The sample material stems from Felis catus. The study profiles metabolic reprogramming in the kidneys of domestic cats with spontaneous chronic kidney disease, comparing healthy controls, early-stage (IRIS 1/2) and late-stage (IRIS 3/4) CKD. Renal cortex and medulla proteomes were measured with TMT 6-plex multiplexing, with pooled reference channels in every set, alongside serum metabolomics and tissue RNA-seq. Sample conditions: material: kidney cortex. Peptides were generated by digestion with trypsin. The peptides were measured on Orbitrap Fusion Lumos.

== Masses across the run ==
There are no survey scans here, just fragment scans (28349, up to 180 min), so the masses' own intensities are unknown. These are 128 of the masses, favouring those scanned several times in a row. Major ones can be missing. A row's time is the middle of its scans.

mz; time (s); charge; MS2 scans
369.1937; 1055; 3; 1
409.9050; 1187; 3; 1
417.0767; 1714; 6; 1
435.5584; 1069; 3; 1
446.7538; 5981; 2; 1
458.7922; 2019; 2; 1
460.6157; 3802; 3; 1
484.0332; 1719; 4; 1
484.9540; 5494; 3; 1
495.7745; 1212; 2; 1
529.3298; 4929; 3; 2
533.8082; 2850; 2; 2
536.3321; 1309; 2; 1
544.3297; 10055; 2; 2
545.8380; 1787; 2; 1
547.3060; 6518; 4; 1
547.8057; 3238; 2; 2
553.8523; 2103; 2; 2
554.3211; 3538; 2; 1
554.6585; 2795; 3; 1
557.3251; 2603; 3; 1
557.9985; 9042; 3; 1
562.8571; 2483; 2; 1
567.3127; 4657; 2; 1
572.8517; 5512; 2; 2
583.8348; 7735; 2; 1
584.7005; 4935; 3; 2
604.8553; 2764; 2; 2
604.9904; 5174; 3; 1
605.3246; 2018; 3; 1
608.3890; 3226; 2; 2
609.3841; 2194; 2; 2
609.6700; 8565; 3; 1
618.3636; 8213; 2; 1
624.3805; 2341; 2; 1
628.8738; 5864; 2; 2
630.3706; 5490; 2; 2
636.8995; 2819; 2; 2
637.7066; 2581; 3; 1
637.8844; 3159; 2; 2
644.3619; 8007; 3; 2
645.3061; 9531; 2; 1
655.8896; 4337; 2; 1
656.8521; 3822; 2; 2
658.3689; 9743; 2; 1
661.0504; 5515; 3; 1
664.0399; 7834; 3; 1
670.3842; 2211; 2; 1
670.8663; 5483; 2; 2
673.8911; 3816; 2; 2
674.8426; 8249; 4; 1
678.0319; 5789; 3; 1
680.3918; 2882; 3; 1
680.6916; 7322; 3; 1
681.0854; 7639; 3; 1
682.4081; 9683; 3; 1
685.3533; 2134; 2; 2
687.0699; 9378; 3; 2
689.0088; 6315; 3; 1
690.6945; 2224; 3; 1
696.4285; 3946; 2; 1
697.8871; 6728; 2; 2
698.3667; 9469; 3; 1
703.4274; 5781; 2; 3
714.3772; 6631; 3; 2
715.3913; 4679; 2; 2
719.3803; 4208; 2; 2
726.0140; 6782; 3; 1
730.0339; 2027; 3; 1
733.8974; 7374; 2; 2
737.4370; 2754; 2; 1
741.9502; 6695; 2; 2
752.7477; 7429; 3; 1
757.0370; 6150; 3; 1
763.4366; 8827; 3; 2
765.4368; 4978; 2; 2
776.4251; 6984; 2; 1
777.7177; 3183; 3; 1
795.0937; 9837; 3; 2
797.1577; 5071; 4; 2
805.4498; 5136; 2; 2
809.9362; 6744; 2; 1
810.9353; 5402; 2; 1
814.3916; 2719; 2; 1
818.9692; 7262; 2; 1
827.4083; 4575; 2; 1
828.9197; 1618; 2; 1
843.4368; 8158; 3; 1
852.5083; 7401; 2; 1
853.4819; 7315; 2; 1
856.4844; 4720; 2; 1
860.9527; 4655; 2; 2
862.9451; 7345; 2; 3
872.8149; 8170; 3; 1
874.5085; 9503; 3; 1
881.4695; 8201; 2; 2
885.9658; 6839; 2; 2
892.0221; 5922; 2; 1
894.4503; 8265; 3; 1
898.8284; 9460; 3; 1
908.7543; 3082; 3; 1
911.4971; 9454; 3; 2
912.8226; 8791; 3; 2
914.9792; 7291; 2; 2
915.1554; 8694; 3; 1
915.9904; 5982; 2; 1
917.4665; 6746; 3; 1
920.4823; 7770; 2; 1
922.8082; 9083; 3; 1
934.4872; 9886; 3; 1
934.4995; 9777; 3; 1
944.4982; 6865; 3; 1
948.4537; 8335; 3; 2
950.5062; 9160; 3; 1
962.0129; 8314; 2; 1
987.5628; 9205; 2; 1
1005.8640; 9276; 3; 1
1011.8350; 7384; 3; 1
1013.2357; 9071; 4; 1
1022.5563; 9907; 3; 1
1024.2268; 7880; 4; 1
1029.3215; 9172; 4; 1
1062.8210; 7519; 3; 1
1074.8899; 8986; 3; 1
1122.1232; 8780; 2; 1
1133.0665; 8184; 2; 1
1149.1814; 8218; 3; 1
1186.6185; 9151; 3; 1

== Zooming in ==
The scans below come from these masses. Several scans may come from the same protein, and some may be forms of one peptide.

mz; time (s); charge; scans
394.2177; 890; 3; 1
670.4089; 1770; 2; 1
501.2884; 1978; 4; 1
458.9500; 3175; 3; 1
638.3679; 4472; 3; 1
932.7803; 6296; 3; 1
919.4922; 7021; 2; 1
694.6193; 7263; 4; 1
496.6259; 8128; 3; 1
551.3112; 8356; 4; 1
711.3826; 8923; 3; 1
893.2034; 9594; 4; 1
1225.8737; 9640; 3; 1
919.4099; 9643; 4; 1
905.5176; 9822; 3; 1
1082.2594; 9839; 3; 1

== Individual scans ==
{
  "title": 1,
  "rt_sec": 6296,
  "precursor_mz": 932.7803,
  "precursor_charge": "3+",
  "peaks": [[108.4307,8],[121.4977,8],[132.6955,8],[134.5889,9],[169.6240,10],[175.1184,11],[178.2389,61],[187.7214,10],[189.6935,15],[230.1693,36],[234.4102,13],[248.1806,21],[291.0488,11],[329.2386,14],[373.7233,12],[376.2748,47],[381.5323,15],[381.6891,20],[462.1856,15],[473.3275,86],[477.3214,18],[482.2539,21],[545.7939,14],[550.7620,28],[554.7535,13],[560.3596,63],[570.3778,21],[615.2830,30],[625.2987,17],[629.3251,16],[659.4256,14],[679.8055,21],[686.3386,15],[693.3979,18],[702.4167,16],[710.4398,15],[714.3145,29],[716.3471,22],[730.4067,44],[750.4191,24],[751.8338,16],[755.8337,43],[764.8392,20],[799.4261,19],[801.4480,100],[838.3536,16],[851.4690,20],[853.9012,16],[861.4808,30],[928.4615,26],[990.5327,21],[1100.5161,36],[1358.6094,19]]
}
First choice: [+229.1629]-DHFGLEGDEESTM[+15.9949]LEDSVSPK[+229.1629] 99%
Protein: Talin 1 (TLN1, A0ABI7X3T2)
Peak labels: 230.1693 -> tag ion, 376.2748 -> y1, 473.3275 -> y2, 482.2539 -> b2, 550.7620 -> b8(2+), 560.3596 -> y3, 615.2830 -> b9(2+), 629.3251 -> b3, 659.4256 -> y4, 679.8055 -> b10(2+), 686.3386 -> b4, 714.3145 -> b11-H2O(2+), 764.8392 -> b12-H2O(2+), 799.4261 -> b5, 838.3536 -> b13-H2O(2+), 861.4808 -> y6, 928.4615 -> b6, 990.5327 -> y7, 1100.5161 -> b8, 1358.6094 -> b10

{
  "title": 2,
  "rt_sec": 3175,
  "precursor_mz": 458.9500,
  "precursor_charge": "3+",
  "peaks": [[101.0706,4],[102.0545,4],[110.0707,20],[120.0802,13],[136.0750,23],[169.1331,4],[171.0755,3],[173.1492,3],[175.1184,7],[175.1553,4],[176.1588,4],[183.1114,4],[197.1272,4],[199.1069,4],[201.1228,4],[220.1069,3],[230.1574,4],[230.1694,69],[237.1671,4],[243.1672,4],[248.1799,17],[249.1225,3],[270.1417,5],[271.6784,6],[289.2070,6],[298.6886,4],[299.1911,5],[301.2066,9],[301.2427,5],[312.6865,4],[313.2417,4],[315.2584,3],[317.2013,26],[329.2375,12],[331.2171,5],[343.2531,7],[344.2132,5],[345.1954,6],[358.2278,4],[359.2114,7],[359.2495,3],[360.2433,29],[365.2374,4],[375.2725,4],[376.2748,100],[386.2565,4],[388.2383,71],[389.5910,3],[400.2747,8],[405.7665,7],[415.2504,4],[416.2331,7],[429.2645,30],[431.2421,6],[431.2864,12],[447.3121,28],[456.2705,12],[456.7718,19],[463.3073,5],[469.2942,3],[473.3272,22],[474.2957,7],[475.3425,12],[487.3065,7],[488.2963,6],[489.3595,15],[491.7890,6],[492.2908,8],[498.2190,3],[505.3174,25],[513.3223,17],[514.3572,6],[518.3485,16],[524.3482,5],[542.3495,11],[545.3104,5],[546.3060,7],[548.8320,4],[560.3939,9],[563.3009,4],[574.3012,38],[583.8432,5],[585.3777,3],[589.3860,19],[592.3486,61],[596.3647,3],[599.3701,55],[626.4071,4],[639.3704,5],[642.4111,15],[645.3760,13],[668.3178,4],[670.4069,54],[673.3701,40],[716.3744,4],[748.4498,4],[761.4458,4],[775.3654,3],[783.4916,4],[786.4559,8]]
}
First choice: [+229.1629]-AQLGAISEK[+229.1629] 99%
Protein: Nondiscriminating glutamyl-tRNA synthetase EARS2, mitochondrial (EARS2, A0ABI7ZNQ8)
Peak labels: 101.0706 -> Q immonium, 102.0545 -> E immonium, 230.1694 -> tag ion, 301.2066 -> b1, 344.2132 -> y4-H2O(2+), 359.2495 -> y1-NH3, 376.2748 -> y1, 429.2645 -> b2, 487.3065 -> y2-H2O, 505.3174 -> y2, 514.3572 -> a3, 542.3495 -> b3, 592.3486 -> y3, 599.3701 -> b4, 642.4111 -> a5, 670.4069 -> b5, 783.4916 -> b6

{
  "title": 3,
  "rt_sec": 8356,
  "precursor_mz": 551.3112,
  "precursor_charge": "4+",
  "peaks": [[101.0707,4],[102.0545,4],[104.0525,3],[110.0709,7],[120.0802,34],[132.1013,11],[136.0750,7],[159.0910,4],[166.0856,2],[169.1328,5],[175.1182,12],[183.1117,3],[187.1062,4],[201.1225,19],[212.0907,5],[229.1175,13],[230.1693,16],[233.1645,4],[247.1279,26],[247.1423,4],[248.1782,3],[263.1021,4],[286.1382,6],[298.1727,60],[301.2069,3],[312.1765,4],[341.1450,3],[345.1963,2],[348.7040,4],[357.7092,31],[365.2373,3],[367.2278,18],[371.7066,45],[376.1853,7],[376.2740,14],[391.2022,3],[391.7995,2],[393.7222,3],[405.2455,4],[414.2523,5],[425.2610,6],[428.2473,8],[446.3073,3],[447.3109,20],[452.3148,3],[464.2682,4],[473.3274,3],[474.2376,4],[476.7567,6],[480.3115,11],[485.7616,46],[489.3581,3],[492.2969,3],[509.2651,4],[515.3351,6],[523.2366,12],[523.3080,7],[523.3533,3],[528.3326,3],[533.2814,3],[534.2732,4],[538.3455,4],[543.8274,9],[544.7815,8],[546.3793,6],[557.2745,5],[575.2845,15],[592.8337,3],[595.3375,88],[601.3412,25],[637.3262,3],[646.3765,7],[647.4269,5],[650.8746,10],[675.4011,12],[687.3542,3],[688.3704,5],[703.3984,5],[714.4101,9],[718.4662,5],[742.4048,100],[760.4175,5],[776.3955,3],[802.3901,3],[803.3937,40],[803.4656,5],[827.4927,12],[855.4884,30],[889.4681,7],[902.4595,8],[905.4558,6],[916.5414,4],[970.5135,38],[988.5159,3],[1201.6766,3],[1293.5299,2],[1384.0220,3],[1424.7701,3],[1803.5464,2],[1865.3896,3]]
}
First choice: [+229.1629]-DETLDVVN[+0.9840]GLLQHILHR 90%
Protein: 5'-nucleotidase (NT5C3A, A0ABI8A2J0)
Peak labels: 101.0707 -> Q immonium, 102.0545 -> E immonium, 110.0709 -> H immonium, 175.1182 -> y1, 230.1693 -> tag ion, 312.1765 -> y2, 345.1963 -> b1, 393.7222 -> y6-NH3(2+), 425.2610 -> y3, 474.2376 -> b2, 538.3455 -> y4, 543.8274 -> y9(2+), 557.2745 -> b3-H2O, 575.2845 -> b3, 592.8337 -> y10-NH3(2+), 601.3412 -> y10(2+), 650.8746 -> y11(2+), 675.4011 -> y5, 688.3704 -> b4, 803.3937 -> b5, 803.4656 -> y6, 889.4681 -> b14(2+), 902.4595 -> b6, 916.5414 -> y7, 1201.6766 -> y10

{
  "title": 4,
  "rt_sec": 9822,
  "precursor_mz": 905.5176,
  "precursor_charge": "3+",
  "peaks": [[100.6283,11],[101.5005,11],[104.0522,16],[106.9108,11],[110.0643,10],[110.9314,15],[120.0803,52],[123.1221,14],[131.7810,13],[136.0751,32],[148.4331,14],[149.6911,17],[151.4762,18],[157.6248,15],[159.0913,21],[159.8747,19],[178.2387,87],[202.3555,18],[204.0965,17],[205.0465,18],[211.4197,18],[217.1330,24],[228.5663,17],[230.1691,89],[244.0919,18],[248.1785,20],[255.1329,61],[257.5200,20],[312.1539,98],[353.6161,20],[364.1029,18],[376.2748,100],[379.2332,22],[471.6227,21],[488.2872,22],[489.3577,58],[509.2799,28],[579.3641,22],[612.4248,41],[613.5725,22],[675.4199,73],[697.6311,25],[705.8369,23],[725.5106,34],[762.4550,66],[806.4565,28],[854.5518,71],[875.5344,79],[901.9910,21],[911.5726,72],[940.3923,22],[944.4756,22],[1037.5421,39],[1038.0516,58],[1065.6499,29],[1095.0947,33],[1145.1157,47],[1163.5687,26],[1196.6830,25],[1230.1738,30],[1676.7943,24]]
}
First choice: [+229.1629]-VLGLLEGPGMSLTQDVLSGELK[+229.1629] 99%
Protein: Nondiscriminating glutamyl-tRNA synthetase EARS2, mitochondrial (EARS2, A0ABI7ZNQ8)
Peak labels: 104.0522 -> M immonium, 230.1691 -> tag ion, 376.2748 -> y1, 489.3577 -> y2, 612.4248 -> b4, 675.4199 -> y4, 725.5106 -> b5, 762.4550 -> y5, 854.5518 -> b6, 875.5344 -> y6, 911.5726 -> b7, 1065.6499 -> b9, 1196.6830 -> b10

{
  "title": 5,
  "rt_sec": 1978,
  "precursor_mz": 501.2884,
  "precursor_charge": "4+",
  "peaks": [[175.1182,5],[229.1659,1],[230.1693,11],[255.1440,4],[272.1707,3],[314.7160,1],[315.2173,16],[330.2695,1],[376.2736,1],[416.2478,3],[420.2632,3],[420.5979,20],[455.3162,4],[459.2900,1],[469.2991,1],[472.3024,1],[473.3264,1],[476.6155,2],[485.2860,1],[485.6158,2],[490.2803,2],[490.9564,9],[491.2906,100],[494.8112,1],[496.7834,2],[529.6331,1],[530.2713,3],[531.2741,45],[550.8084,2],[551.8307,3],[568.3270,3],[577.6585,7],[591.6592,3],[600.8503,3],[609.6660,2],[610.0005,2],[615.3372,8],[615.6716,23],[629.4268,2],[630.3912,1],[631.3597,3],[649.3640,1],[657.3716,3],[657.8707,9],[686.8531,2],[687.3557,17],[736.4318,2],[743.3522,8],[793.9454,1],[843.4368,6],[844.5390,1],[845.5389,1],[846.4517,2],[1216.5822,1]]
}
First choice: [+229.1629]-WDPDK[+229.1629]TGDK[+229.1629]PR 99%
Protein: Succinate dehydrogenase [ubiquinone] iron-sulfur subunit, mitochondrial (SDHB, A0ABI7ZAK4)
Peak labels: 175.1182 -> y1, 230.1693 -> tag ion, 255.1440 -> y2-NH3, 272.1707 -> y2, 315.2173 -> y3(2+), 416.2478 -> b1, 420.5979 -> y7(3+), 455.3162 -> int(K[+229.1629]P), 491.2906 -> y9(3+), 496.7834 -> parent-H2O(4+), 529.6331 -> y10(3+), 531.2741 -> b2, 550.8084 -> b5(2+), 577.6585 -> b9(3+), 629.4268 -> y3, 630.3912 -> y7(2+), 631.3597 -> int(DK[+229.1629]TG), 687.3557 -> b8(2+), 736.4318 -> y9(2+), 743.3522 -> b4, 793.9454 -> y10(2+), 843.4368 -> int(PDK[+229.1629]TGD)

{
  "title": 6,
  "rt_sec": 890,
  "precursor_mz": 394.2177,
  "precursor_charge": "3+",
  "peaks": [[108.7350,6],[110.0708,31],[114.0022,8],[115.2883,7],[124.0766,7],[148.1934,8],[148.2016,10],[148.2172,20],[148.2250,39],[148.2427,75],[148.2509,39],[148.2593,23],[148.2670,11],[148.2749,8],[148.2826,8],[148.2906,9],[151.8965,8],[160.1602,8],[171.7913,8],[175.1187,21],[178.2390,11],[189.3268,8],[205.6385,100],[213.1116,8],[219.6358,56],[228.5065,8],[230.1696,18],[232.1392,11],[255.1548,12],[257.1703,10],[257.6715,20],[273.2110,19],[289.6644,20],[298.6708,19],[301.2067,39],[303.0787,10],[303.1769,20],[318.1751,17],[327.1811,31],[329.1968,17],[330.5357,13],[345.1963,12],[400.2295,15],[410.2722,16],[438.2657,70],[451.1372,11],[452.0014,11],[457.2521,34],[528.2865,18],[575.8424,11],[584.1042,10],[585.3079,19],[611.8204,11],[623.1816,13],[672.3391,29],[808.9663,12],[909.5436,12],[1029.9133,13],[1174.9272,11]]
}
First choice: [+229.1629]-AHASGAGPAGR 99%
Protein: Talin 1 (TLN1, A0ABI7X3T2)
Peak labels: 110.0708 -> H immonium, 175.1187 -> y1, 219.6358 -> b2(2+), 230.1696 -> tag ion, 232.1392 -> y2, 255.1548 -> b3(2+), 273.2110 -> a1, 289.6644 -> b4-H2O(2+), 298.6708 -> b4(2+), 301.2067 -> b1, 303.1769 -> y3, 318.1751 -> b5-H2O(2+), 327.1811 -> b5(2+), 400.2295 -> y4, 410.2722 -> a2, 438.2657 -> b2, 457.2521 -> y5, 528.2865 -> y6, 585.3079 -> y7, 672.3391 -> y8

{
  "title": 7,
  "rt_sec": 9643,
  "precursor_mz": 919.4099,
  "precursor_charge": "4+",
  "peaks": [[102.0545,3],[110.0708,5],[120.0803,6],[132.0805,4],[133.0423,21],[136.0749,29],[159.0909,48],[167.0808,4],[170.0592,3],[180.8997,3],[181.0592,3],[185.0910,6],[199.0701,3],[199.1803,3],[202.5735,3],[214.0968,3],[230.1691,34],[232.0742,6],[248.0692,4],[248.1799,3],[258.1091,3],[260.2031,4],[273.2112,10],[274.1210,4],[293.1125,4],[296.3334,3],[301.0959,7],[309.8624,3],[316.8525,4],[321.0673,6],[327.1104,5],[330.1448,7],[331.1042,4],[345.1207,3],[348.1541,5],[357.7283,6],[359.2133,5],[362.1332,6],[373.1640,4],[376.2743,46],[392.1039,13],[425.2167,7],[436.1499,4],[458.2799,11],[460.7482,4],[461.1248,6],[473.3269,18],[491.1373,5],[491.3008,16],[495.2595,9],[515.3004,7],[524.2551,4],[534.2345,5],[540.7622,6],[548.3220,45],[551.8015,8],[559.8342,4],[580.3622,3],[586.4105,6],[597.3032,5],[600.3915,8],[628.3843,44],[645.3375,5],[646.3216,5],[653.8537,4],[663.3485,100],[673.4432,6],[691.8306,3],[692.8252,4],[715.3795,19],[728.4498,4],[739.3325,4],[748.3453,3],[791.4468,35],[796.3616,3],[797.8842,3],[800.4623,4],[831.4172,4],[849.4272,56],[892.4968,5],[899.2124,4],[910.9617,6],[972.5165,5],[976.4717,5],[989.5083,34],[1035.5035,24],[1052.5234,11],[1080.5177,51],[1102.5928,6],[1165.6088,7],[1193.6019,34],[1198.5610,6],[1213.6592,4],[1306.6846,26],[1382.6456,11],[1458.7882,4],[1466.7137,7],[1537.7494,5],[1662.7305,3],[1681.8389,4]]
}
First choice: [+229.1629]-LDGLYEC[+57.0215]ILC[+57.0215]AC[+57.0215]C[+57.0215]STSC[+57.0215]PSYWWN[+0.9840]GDK[+229.1629] 99%
Protein: Succinate dehydrogenase [ubiquinone] iron-sulfur subunit, mitochondrial (SDHB, A0ABI7ZAK4)
Peak labels: 102.0545 -> E immonium, 133.0423 -> C(cam) immonium, 136.0749 -> Y immonium, 159.0909 -> W immonium, 167.0808 -> int(PS-H2O), 185.0910 -> int(PS), 230.1691 -> tag ion, 232.0742 -> int(C[+57.0215]A), 248.0692 -> int(C[+57.0215]S), 274.1210 -> int(C[+57.0215]I), 293.1125 -> int(YE), 321.0673 -> int(C[+57.0215]C[+57.0215]), 327.1104 -> int(SC[+57.0215]P-H2O), 330.1448 -> int(PSY-H2O), 345.1207 -> int(SC[+57.0215]P), 348.1541 -> int(PSY), 373.1640 -> int(WW), 376.2743 -> y1, 392.1039 -> int(C[+57.0215]AC[+57.0215]), 425.2167 -> y5(2+), 436.1499 -> int(C[+57.0215]STS), 458.2799 -> b2, 491.3008 -> y2, 515.3004 -> b3, 534.2345 -> int(PSYW), 548.3220 -> y3, 600.3915 -> a4, 628.3843 -> b4, 645.3375 -> y4-H2O, 646.3216 -> y4-NH3, 663.3485 -> y4, 691.8306 -> y9(2+), 791.4468 -> b5, 831.4172 -> y5-H2O, 849.4272 -> y5, 1035.5035 -> y6, 1052.5234 -> a7, 1080.5177 -> b7, 1165.6088 -> a8, 1193.6019 -> b8, 1198.5610 -> y7, 1306.6846 -> b9, 1382.6456 -> y9, 1466.7137 -> b10, 1537.7494 -> b11

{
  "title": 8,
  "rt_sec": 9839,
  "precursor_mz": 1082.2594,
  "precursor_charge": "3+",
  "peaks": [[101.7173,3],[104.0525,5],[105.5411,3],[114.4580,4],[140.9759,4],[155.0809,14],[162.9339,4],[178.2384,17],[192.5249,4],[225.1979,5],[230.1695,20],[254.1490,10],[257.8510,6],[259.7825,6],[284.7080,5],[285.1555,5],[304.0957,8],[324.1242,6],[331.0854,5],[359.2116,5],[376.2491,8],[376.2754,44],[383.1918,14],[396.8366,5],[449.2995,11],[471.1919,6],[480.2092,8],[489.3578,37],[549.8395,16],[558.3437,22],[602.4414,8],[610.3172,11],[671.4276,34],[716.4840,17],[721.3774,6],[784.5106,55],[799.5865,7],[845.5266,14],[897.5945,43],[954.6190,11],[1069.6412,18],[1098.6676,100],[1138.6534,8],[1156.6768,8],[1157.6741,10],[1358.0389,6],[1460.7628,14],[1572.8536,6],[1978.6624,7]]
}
First choice: [+229.1629]-TNILLLGDSMGDLTMADGVPGVENILK[+229.1629] 99%
Protein: 5'-nucleotidase (NT5C3A, A0ABI8A2J0)
Peak labels: 104.0525 -> M immonium, 155.0809 -> int(PG), 230.1695 -> tag ion, 254.1490 -> int(GVP), 304.0957 -> int(MGD), 376.2754 -> y1, 383.1918 -> int(PGVE), 489.3578 -> y2, 549.8395 -> y8(2+), 558.3437 -> b3, 602.4414 -> y3, 610.3172 -> int(PGVENI), 671.4276 -> b4, 716.4840 -> y4, 784.5106 -> b5, 845.5266 -> y5, 897.5945 -> b6, 954.6190 -> b7, 1069.6412 -> b8, 1098.6676 -> y8, 1138.6534 -> b9-H2O, 1156.6768 -> b9, 1157.6741 -> b9 iso1, 1572.8536 -> b13

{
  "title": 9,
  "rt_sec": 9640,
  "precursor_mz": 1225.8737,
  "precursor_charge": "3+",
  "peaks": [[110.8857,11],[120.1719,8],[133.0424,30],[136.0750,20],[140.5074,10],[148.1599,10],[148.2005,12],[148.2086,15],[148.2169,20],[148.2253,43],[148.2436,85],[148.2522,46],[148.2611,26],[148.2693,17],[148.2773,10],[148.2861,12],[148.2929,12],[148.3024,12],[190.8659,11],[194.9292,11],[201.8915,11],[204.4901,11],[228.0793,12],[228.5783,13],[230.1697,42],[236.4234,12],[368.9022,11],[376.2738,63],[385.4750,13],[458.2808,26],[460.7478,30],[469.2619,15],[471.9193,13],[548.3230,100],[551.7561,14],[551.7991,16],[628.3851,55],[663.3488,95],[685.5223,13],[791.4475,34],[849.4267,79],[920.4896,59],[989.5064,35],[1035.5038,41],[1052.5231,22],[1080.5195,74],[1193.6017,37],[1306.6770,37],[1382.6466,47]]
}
First choice: [+229.1629]-LDGLYEC[+57.0215]ILC[+57.0215]AC[+57.0215]C[+57.0215]STSC[+57.0215]PSYWWN[+0.9840]GDK[+229.1629] selected as M+1 90%
Protein: Succinate dehydrogenase [ubiquinone] iron-sulfur subunit, mitochondrial (SDHB, A0ABI7ZAK4)
Peak labels: 133.0424 -> C(cam) immonium, 136.0750 -> Y immonium, 230.1697 -> tag ion, 376.2738 -> y1, 458.2808 -> b2, 548.3230 -> y3, 628.3851 -> b4, 663.3488 -> y4, 791.4475 -> b5, 849.4267 -> y5, 920.4896 -> b6, 1035.5038 -> y6, 1052.5231 -> a7, 1080.5195 -> b7, 1193.6017 -> b8, 1306.6770 -> b9, 1382.6466 -> y9

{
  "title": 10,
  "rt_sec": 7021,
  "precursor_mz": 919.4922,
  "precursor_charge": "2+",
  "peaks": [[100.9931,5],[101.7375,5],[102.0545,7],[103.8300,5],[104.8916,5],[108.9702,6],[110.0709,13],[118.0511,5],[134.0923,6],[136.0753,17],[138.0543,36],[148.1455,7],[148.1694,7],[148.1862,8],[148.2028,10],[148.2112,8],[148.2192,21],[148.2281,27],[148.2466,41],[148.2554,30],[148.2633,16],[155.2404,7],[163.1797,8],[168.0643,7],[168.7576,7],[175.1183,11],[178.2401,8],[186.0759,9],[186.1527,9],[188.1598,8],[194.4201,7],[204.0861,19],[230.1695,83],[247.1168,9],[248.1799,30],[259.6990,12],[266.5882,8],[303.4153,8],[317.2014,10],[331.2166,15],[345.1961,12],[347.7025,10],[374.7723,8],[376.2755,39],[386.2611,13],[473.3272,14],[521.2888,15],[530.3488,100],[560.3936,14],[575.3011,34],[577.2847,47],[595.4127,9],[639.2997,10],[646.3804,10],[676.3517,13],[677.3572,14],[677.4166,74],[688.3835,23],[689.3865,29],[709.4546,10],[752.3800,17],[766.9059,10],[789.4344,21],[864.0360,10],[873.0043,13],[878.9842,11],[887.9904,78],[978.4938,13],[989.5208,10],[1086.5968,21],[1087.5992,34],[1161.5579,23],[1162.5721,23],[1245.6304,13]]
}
First choice: [+229.1629]-TMDVIAEGDPGFK[+229.1629] 99%
Protein: Family with sequence similarity 114 member A2 (FAM114A2, A0ABI7X1I5)
Peak labels: 102.0545 -> E immonium, 230.1695 -> tag ion, 331.2166 -> b1, 376.2755 -> y1, 577.2847 -> b3, 676.3517 -> b4, 677.4166 -> y4, 789.4344 -> b5, 978.4938 -> y7, 989.5208 -> b7, 1161.5579 -> b9

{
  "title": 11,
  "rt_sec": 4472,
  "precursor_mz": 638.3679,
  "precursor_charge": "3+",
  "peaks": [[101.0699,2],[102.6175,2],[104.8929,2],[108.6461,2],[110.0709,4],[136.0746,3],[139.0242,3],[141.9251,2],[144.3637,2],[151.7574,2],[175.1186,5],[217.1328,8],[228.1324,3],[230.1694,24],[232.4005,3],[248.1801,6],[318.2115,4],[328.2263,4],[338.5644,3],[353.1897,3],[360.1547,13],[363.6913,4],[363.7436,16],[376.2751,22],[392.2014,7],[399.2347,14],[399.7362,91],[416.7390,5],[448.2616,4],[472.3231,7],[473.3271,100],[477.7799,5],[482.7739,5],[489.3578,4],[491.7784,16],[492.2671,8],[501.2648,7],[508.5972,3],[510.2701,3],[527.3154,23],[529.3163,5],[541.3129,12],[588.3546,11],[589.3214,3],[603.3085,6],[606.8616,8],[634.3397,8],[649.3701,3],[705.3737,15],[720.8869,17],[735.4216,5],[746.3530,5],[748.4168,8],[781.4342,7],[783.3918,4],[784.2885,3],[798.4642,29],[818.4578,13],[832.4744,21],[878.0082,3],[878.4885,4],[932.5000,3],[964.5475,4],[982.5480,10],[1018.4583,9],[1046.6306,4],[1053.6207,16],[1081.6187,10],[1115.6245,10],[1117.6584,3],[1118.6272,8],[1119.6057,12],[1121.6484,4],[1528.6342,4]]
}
First choice: [+229.1629]-SRPIDPSVPFDPK[+229.1629] 98%
Protein: NADPH:adrenodoxin oxidoreductase, mitochondrial (FDXR, A0ABI8AL56)
Peak labels: 230.1694 -> tag ion, 360.1547 -> int(PFD), 376.2751 -> y1, 399.7362 -> b5(2+), 416.7390 -> y5(2+), 448.2616 -> b6(2+), 473.3271 -> y2, 482.7739 -> b7-H2O(2+), 491.7784 -> b7(2+), 541.3129 -> b8(2+), 588.3546 -> y3, 720.8869 -> b11(2+), 735.4216 -> y4, 781.4342 -> b5-NH3, 798.4642 -> b5, 832.4744 -> y5, 878.4885 -> b6-NH3, 964.5475 -> b7-H2O, 982.5480 -> b7, 1053.6207 -> a8, 1081.6187 -> b8, 1115.6245 -> y8

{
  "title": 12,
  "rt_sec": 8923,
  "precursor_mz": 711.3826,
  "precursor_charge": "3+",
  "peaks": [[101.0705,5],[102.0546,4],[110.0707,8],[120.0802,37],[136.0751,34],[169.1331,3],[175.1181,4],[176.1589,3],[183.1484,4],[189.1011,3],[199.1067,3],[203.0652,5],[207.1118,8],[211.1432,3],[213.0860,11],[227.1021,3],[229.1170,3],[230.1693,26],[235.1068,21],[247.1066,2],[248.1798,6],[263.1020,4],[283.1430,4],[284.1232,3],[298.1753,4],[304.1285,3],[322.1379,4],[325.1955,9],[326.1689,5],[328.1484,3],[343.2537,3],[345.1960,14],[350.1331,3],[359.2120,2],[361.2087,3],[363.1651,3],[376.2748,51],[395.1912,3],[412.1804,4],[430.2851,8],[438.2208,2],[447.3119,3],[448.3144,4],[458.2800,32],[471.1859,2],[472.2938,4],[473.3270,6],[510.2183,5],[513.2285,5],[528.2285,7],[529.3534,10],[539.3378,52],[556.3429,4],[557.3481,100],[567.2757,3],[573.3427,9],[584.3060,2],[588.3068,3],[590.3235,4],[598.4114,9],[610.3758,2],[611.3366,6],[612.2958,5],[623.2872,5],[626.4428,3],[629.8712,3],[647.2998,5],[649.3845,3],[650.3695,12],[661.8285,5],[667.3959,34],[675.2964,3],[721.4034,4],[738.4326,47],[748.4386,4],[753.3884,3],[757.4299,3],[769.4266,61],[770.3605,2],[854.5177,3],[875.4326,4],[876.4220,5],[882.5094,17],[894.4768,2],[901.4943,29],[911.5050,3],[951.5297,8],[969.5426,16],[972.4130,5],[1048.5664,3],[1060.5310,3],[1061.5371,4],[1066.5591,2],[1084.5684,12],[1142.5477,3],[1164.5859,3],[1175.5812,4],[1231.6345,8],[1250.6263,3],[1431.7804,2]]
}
First choice: [+229.1629]-DLVPDLSN[+0.9840]FYAQYK[+229.1629] 99%
Protein: Succinate dehydrogenase [ubiquinone] iron-sulfur subunit, mitochondrial (SDHB, A0ABI7ZAK4)
Peak labels: 101.0705 -> Q immonium, 120.0802 -> F immonium, 136.0751 -> Y immonium, 203.0652 -> int(SN[+0.9840]), 207.1118 -> int(YA-CO), 213.0860 -> int(PD), 229.1170 -> int(DL), 230.1693 -> tag ion, 235.1068 -> int(YA), 263.1020 -> int(N[+0.9840]F), 326.1689 -> int(PDL), 345.1960 -> b1, 350.1331 -> int(SN[+0.9840]F), 361.2087 -> y4-NH3(2+), 363.1651 -> int(YAQ), 376.2748 -> y1, 430.2851 -> a2, 458.2800 -> b2, 528.2285 -> int(PDLSN[+0.9840]), 529.3534 -> a3, 539.3378 -> y2, 557.3481 -> b3, 649.3845 -> y3-H2O, 650.3695 -> y3-NH3, 667.3959 -> y3, 675.2964 -> int(PDLSN[+0.9840]F), 721.4034 -> y4-NH3, 738.4326 -> y4, 769.4266 -> b5, 854.5177 -> a6, 882.5094 -> b6, 894.4768 -> y13(2+), 901.4943 -> y5, 951.5297 -> b7-H2O, 969.5426 -> b7, 1048.5664 -> y6, 1066.5591 -> b8-H2O, 1084.5684 -> b8, 1231.6345 -> b9, 1250.6263 -> y8

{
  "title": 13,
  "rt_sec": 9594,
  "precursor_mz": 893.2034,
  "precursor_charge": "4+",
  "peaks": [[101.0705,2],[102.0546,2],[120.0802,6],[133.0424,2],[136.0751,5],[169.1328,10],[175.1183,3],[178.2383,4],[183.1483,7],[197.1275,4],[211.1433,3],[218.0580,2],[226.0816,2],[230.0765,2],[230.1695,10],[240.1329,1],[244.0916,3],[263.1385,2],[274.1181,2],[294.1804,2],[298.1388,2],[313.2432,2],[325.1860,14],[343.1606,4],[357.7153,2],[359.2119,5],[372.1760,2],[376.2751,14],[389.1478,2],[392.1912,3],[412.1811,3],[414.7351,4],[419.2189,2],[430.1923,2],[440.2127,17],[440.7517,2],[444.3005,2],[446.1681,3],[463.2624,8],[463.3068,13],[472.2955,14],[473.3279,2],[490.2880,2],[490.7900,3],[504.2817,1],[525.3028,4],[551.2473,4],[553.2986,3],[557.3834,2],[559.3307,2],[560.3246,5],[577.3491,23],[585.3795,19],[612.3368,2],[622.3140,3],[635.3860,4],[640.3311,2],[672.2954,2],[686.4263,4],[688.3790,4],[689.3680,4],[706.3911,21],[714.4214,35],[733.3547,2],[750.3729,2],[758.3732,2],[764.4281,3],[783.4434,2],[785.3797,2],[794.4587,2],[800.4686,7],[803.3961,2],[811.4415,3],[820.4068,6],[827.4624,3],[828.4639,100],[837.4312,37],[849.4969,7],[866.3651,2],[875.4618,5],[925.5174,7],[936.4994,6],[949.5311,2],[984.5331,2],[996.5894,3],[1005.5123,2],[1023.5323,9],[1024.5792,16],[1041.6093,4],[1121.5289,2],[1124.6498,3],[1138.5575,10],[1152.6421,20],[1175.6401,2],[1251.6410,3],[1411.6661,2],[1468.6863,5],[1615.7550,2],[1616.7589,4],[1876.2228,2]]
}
First choice: [+229.1629]-ELLENPVQPINDLSYFGC[+57.0215]LDSVMENSK[+229.1629] 99%
Protein: Talin 1 (TLN1, A0ABI7X3T2)
Peak labels: 101.0705 -> Q immonium, 102.0546 -> E immonium, 120.0802 -> F immonium, 133.0424 -> C(cam) immonium, 136.0751 -> Y immonium, 169.1328 -> int(PV-CO), 183.1483 -> int(PI-CO), 197.1275 -> int(PV), 211.1433 -> int(PI), 218.0580 -> int(GC[+57.0215]), 226.0816 -> int(EN-H2O), 230.0765 -> int(ND), 230.1695 -> tag ion, 244.0916 -> int(EN), 325.1860 -> int(PVQ), 343.1606 -> int(IND), 359.2119 -> b1, 376.2751 -> y1, 389.1478 -> int(C[+57.0215]LD), 419.2189 -> y5(2+), 430.1923 -> int(NDLS), 440.2127 -> int(ENPV), 444.3005 -> a2, 446.1681 -> int(GC[+57.0215]LD), 463.3068 -> y2, 472.2955 -> b2, 553.2986 -> int(PINDL), 557.3834 -> a3, 560.3246 -> y3-NH3, 577.3491 -> y3, 585.3795 -> b3, 640.3311 -> int(PINDLS), 686.4263 -> a4, 688.3790 -> y4-H2O, 689.3680 -> y4-NH3, 706.3911 -> y4, 714.4214 -> b4, 800.4686 -> a5, 811.4415 -> b5-NH3, 820.4068 -> y5-NH3, 828.4639 -> b5, 837.4312 -> y5, 925.5174 -> b6, 936.4994 -> y6, 996.5894 -> a7, 1005.5123 -> y7-H2O, 1023.5323 -> y7, 1024.5792 -> b7, 1121.5289 -> y8-NH3, 1124.6498 -> a8, 1138.5575 -> y8, 1152.6421 -> b8, 1251.6410 -> y9, 1411.6661 -> y10, 1468.6863 -> y11, 1615.7550 -> y12

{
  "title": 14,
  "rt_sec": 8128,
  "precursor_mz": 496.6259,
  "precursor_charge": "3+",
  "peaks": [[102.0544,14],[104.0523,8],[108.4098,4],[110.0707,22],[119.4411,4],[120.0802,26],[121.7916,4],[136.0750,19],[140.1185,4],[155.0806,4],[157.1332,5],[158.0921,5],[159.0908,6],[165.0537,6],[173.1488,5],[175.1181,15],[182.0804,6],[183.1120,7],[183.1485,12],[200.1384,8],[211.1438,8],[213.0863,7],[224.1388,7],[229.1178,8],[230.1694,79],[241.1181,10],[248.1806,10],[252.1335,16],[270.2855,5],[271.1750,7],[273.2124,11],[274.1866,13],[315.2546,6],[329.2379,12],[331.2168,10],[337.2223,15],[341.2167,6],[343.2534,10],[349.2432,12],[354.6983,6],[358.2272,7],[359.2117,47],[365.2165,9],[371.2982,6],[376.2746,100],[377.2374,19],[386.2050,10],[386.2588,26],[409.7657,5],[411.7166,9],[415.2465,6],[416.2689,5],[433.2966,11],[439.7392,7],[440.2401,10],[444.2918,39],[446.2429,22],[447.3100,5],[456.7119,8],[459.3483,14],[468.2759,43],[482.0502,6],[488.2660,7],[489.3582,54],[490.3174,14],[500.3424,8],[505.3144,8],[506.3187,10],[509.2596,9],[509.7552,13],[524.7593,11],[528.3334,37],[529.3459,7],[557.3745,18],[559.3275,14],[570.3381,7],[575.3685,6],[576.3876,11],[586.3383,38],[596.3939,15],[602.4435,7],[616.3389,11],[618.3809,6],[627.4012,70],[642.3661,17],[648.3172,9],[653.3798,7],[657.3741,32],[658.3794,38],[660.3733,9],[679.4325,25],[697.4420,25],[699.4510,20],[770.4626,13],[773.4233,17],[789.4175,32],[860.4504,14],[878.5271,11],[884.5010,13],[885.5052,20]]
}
First choice: [+229.1629]-TDITEAALGVLR 90%
Protein: NADPH:adrenodoxin oxidoreductase, mitochondrial (FDXR, A0ABI8AL56)
Peak labels: 102.0544 -> E immonium, 158.0921 -> y1-NH3, 175.1181 -> y1, 230.1694 -> tag ion, 271.1750 -> y2-NH3, 331.2168 -> b1, 444.2918 -> y4, 446.2429 -> b2, 557.3745 -> y5, 559.3275 -> b3, 642.3661 -> b4-H2O, 660.3733 -> b4, 699.4510 -> y7, 789.4175 -> b5, 860.4504 -> b6

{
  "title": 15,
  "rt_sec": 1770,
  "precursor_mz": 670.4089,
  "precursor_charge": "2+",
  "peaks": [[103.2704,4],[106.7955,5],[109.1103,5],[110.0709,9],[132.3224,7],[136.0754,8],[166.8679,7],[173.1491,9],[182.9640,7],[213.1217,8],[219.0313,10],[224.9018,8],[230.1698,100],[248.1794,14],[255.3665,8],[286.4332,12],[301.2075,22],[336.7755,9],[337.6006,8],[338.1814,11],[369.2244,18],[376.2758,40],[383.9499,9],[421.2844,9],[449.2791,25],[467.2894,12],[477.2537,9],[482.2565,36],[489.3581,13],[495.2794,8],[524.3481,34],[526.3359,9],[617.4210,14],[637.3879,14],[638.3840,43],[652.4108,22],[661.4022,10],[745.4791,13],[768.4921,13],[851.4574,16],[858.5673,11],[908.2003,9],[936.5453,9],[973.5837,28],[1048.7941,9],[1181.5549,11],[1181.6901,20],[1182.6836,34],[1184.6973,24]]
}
First choice: [+229.1629]-HDLQQLK[+229.1629] 99%
Protein: Family with sequence similarity 114 member A2 (FAM114A2, A0ABI7X1I5)
Peak labels: 110.0709 -> H immonium, 230.1698 -> tag ion, 376.2758 -> y1, 482.2565 -> b2, 489.3581 -> y2, 617.4210 -> y3, 661.4022 -> parent-H2O(2+), 745.4791 -> y4, 851.4574 -> b5, 858.5673 -> y5, 973.5837 -> y6

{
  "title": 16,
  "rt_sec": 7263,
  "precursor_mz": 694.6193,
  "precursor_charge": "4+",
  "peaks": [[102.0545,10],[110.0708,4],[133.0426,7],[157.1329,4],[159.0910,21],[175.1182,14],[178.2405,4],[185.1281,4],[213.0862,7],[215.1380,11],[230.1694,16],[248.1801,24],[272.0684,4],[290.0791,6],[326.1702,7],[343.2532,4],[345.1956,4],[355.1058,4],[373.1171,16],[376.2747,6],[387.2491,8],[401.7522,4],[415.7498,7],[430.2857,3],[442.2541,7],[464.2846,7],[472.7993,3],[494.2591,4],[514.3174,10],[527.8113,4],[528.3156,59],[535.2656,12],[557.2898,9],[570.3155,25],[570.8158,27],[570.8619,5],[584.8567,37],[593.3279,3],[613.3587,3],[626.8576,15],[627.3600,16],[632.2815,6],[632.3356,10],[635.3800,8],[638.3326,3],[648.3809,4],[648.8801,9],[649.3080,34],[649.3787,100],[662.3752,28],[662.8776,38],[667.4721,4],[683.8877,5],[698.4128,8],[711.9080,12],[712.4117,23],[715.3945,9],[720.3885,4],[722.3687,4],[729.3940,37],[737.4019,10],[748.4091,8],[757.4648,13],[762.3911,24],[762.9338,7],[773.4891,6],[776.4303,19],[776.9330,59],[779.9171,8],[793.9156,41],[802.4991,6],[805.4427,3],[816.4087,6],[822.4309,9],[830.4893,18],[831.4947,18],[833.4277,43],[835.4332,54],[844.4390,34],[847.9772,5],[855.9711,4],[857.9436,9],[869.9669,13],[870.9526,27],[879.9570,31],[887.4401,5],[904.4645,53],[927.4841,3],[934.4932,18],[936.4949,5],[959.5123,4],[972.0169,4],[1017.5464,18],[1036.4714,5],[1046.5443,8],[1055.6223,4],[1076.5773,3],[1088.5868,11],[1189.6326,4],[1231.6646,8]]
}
First choice: [+229.1629]-DK[+229.1629]APGQLEC[+57.0215]ETAIAALNSC[+57.0215]LR 99%
Protein: Talin 1 (TLN1, A0ABI7X3T2)
Peak labels: 102.0545 -> E immonium, 133.0426 -> C(cam) immonium, 157.1329 -> int(AI-CO), 175.1182 -> y1, 185.1281 -> int(AI), 230.1694 -> tag ion, 272.0684 -> int(EC[+57.0215]-H2O), 290.0791 -> int(EC[+57.0215]), 345.1956 -> b1, 387.2491 -> b3(2+), 464.2846 -> b5(2+), 528.3156 -> b6(2+), 535.2656 -> y4, 584.8567 -> b7(2+), 632.2815 -> y5-NH3, 649.3080 -> y5, 649.3787 -> b8(2+), 720.3885 -> b9-H2O(2+), 729.3940 -> b9(2+), 762.3911 -> y6, 773.4891 -> b3, 793.9156 -> b10(2+), 816.4087 -> y7-NH3, 833.4277 -> y7, 835.4332 -> b11-H2O(2+), 844.4390 -> b11(2+), 870.9526 -> b12-H2O(2+), 879.9570 -> b12(2+), 887.4401 -> y8-NH3, 904.4645 -> y8, 936.4949 -> b13(2+), 972.0169 -> b14(2+), 1017.5464 -> y9, 1055.6223 -> b6, 1088.5868 -> y10, 1189.6326 -> y11

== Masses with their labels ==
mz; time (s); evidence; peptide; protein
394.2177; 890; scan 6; [+229.1629]-AHASGAGPAGR; TLN1
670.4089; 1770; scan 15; [+229.1629]-HDLQQLK[+229.1629]; FAM114A2
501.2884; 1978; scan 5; [+229.1629]-WDPDK[+229.1629]TGDK[+229.1629]PR; SDHB
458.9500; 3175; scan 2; [+229.1629]-AQLGAISEK[+229.1629]; EARS2
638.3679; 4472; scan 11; [+229.1629]-SRPIDPSVPFDPK[+229.1629]; FDXR
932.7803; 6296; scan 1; [+229.1629]-DHFGLEGDEESTM[+15.9949]LEDSVSPK[+229.1629]; TLN1
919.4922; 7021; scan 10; [+229.1629]-TMDVIAEGDPGFK[+229.1629]; FAM114A2
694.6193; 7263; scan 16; [+229.1629]-DK[+229.1629]APGQLEC[+57.0215]ETAIAALNSC[+57.0215]LR; TLN1
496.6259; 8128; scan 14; [+229.1629]-TDITEAALGVLR; FDXR
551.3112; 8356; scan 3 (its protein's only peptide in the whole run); [+229.1629]-DETLDVVN[+0.9840]GLLQHILHR; NT5C3A (rests on one peptide)
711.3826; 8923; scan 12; [+229.1629]-DLVPDLSN[+0.9840]FYAQYK[+229.1629]; SDHB
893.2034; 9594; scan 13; [+229.1629]-ELLENPVQPINDLSYFGC[+57.0215]LDSVMENSK[+229.1629]; TLN1
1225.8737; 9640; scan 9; [+229.1629]-LDGLYEC[+57.0215]ILC[+57.0215]AC[+57.0215]C[+57.0215]STSC[+57.0215]PSYWWN[+0.9840]GDK[+229.1629] selected as M+1; SDHB
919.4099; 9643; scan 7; [+229.1629]-LDGLYEC[+57.0215]ILC[+57.0215]AC[+57.0215]C[+57.0215]STSC[+57.0215]PSYWWN[+0.9840]GDK[+229.1629]; SDHB
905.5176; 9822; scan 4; [+229.1629]-VLGLLEGPGMSLTQDVLSGELK[+229.1629]; EARS2
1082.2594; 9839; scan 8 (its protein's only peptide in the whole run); [+229.1629]-TNILLLGDSMGDLTMADGVPGVENILK[+229.1629]; NT5C3A (rests on one peptide)

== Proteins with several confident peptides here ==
- Scans 1, 6, 13 and 16: 4 peptides of Talin 1 (TLN1, A0ABI7X3T2). These scans cover residues 407-427, 787-797, 1375-1401 and 1653-1673 of its 2541 residues.
- Scans 2 and 4: 2 peptides of Nondiscriminating glutamyl-tRNA synthetase EARS2, mitochondrial (EARS2, A0ABI7ZNQ8). These scans cover residues 433-441 and 449-470 of its 506 residues.
- Scans 3 and 8: 2 peptides of 5'-nucleotidase (NT5C3A, A0ABI8A2J0). These scans cover residues 274-300 and 326-342 of its 351 residues.
- Scans 5, 7, 9 and 12: 3 peptides of Succinate dehydrogenase [ubiquinone] iron-sulfur subunit, mitochondrial (SDHB, A0ABI7ZAK4). These scans cover residues 48-58, 139-152 and 181-206 of its 296 residues.
- Scans 10 and 15: 2 peptides of Family with sequence similarity 114 member A2 (FAM114A2, A0ABI7X1I5). These scans cover residues 259-271 and 356-362 of its 569 residues.
- Scans 11 and 14: 2 peptides of NADPH:adrenodoxin oxidoreductase, mitochondrial (FDXR, A0ABI8AL56). These scans cover residues 228-239 and 387-399 of its 514 residues.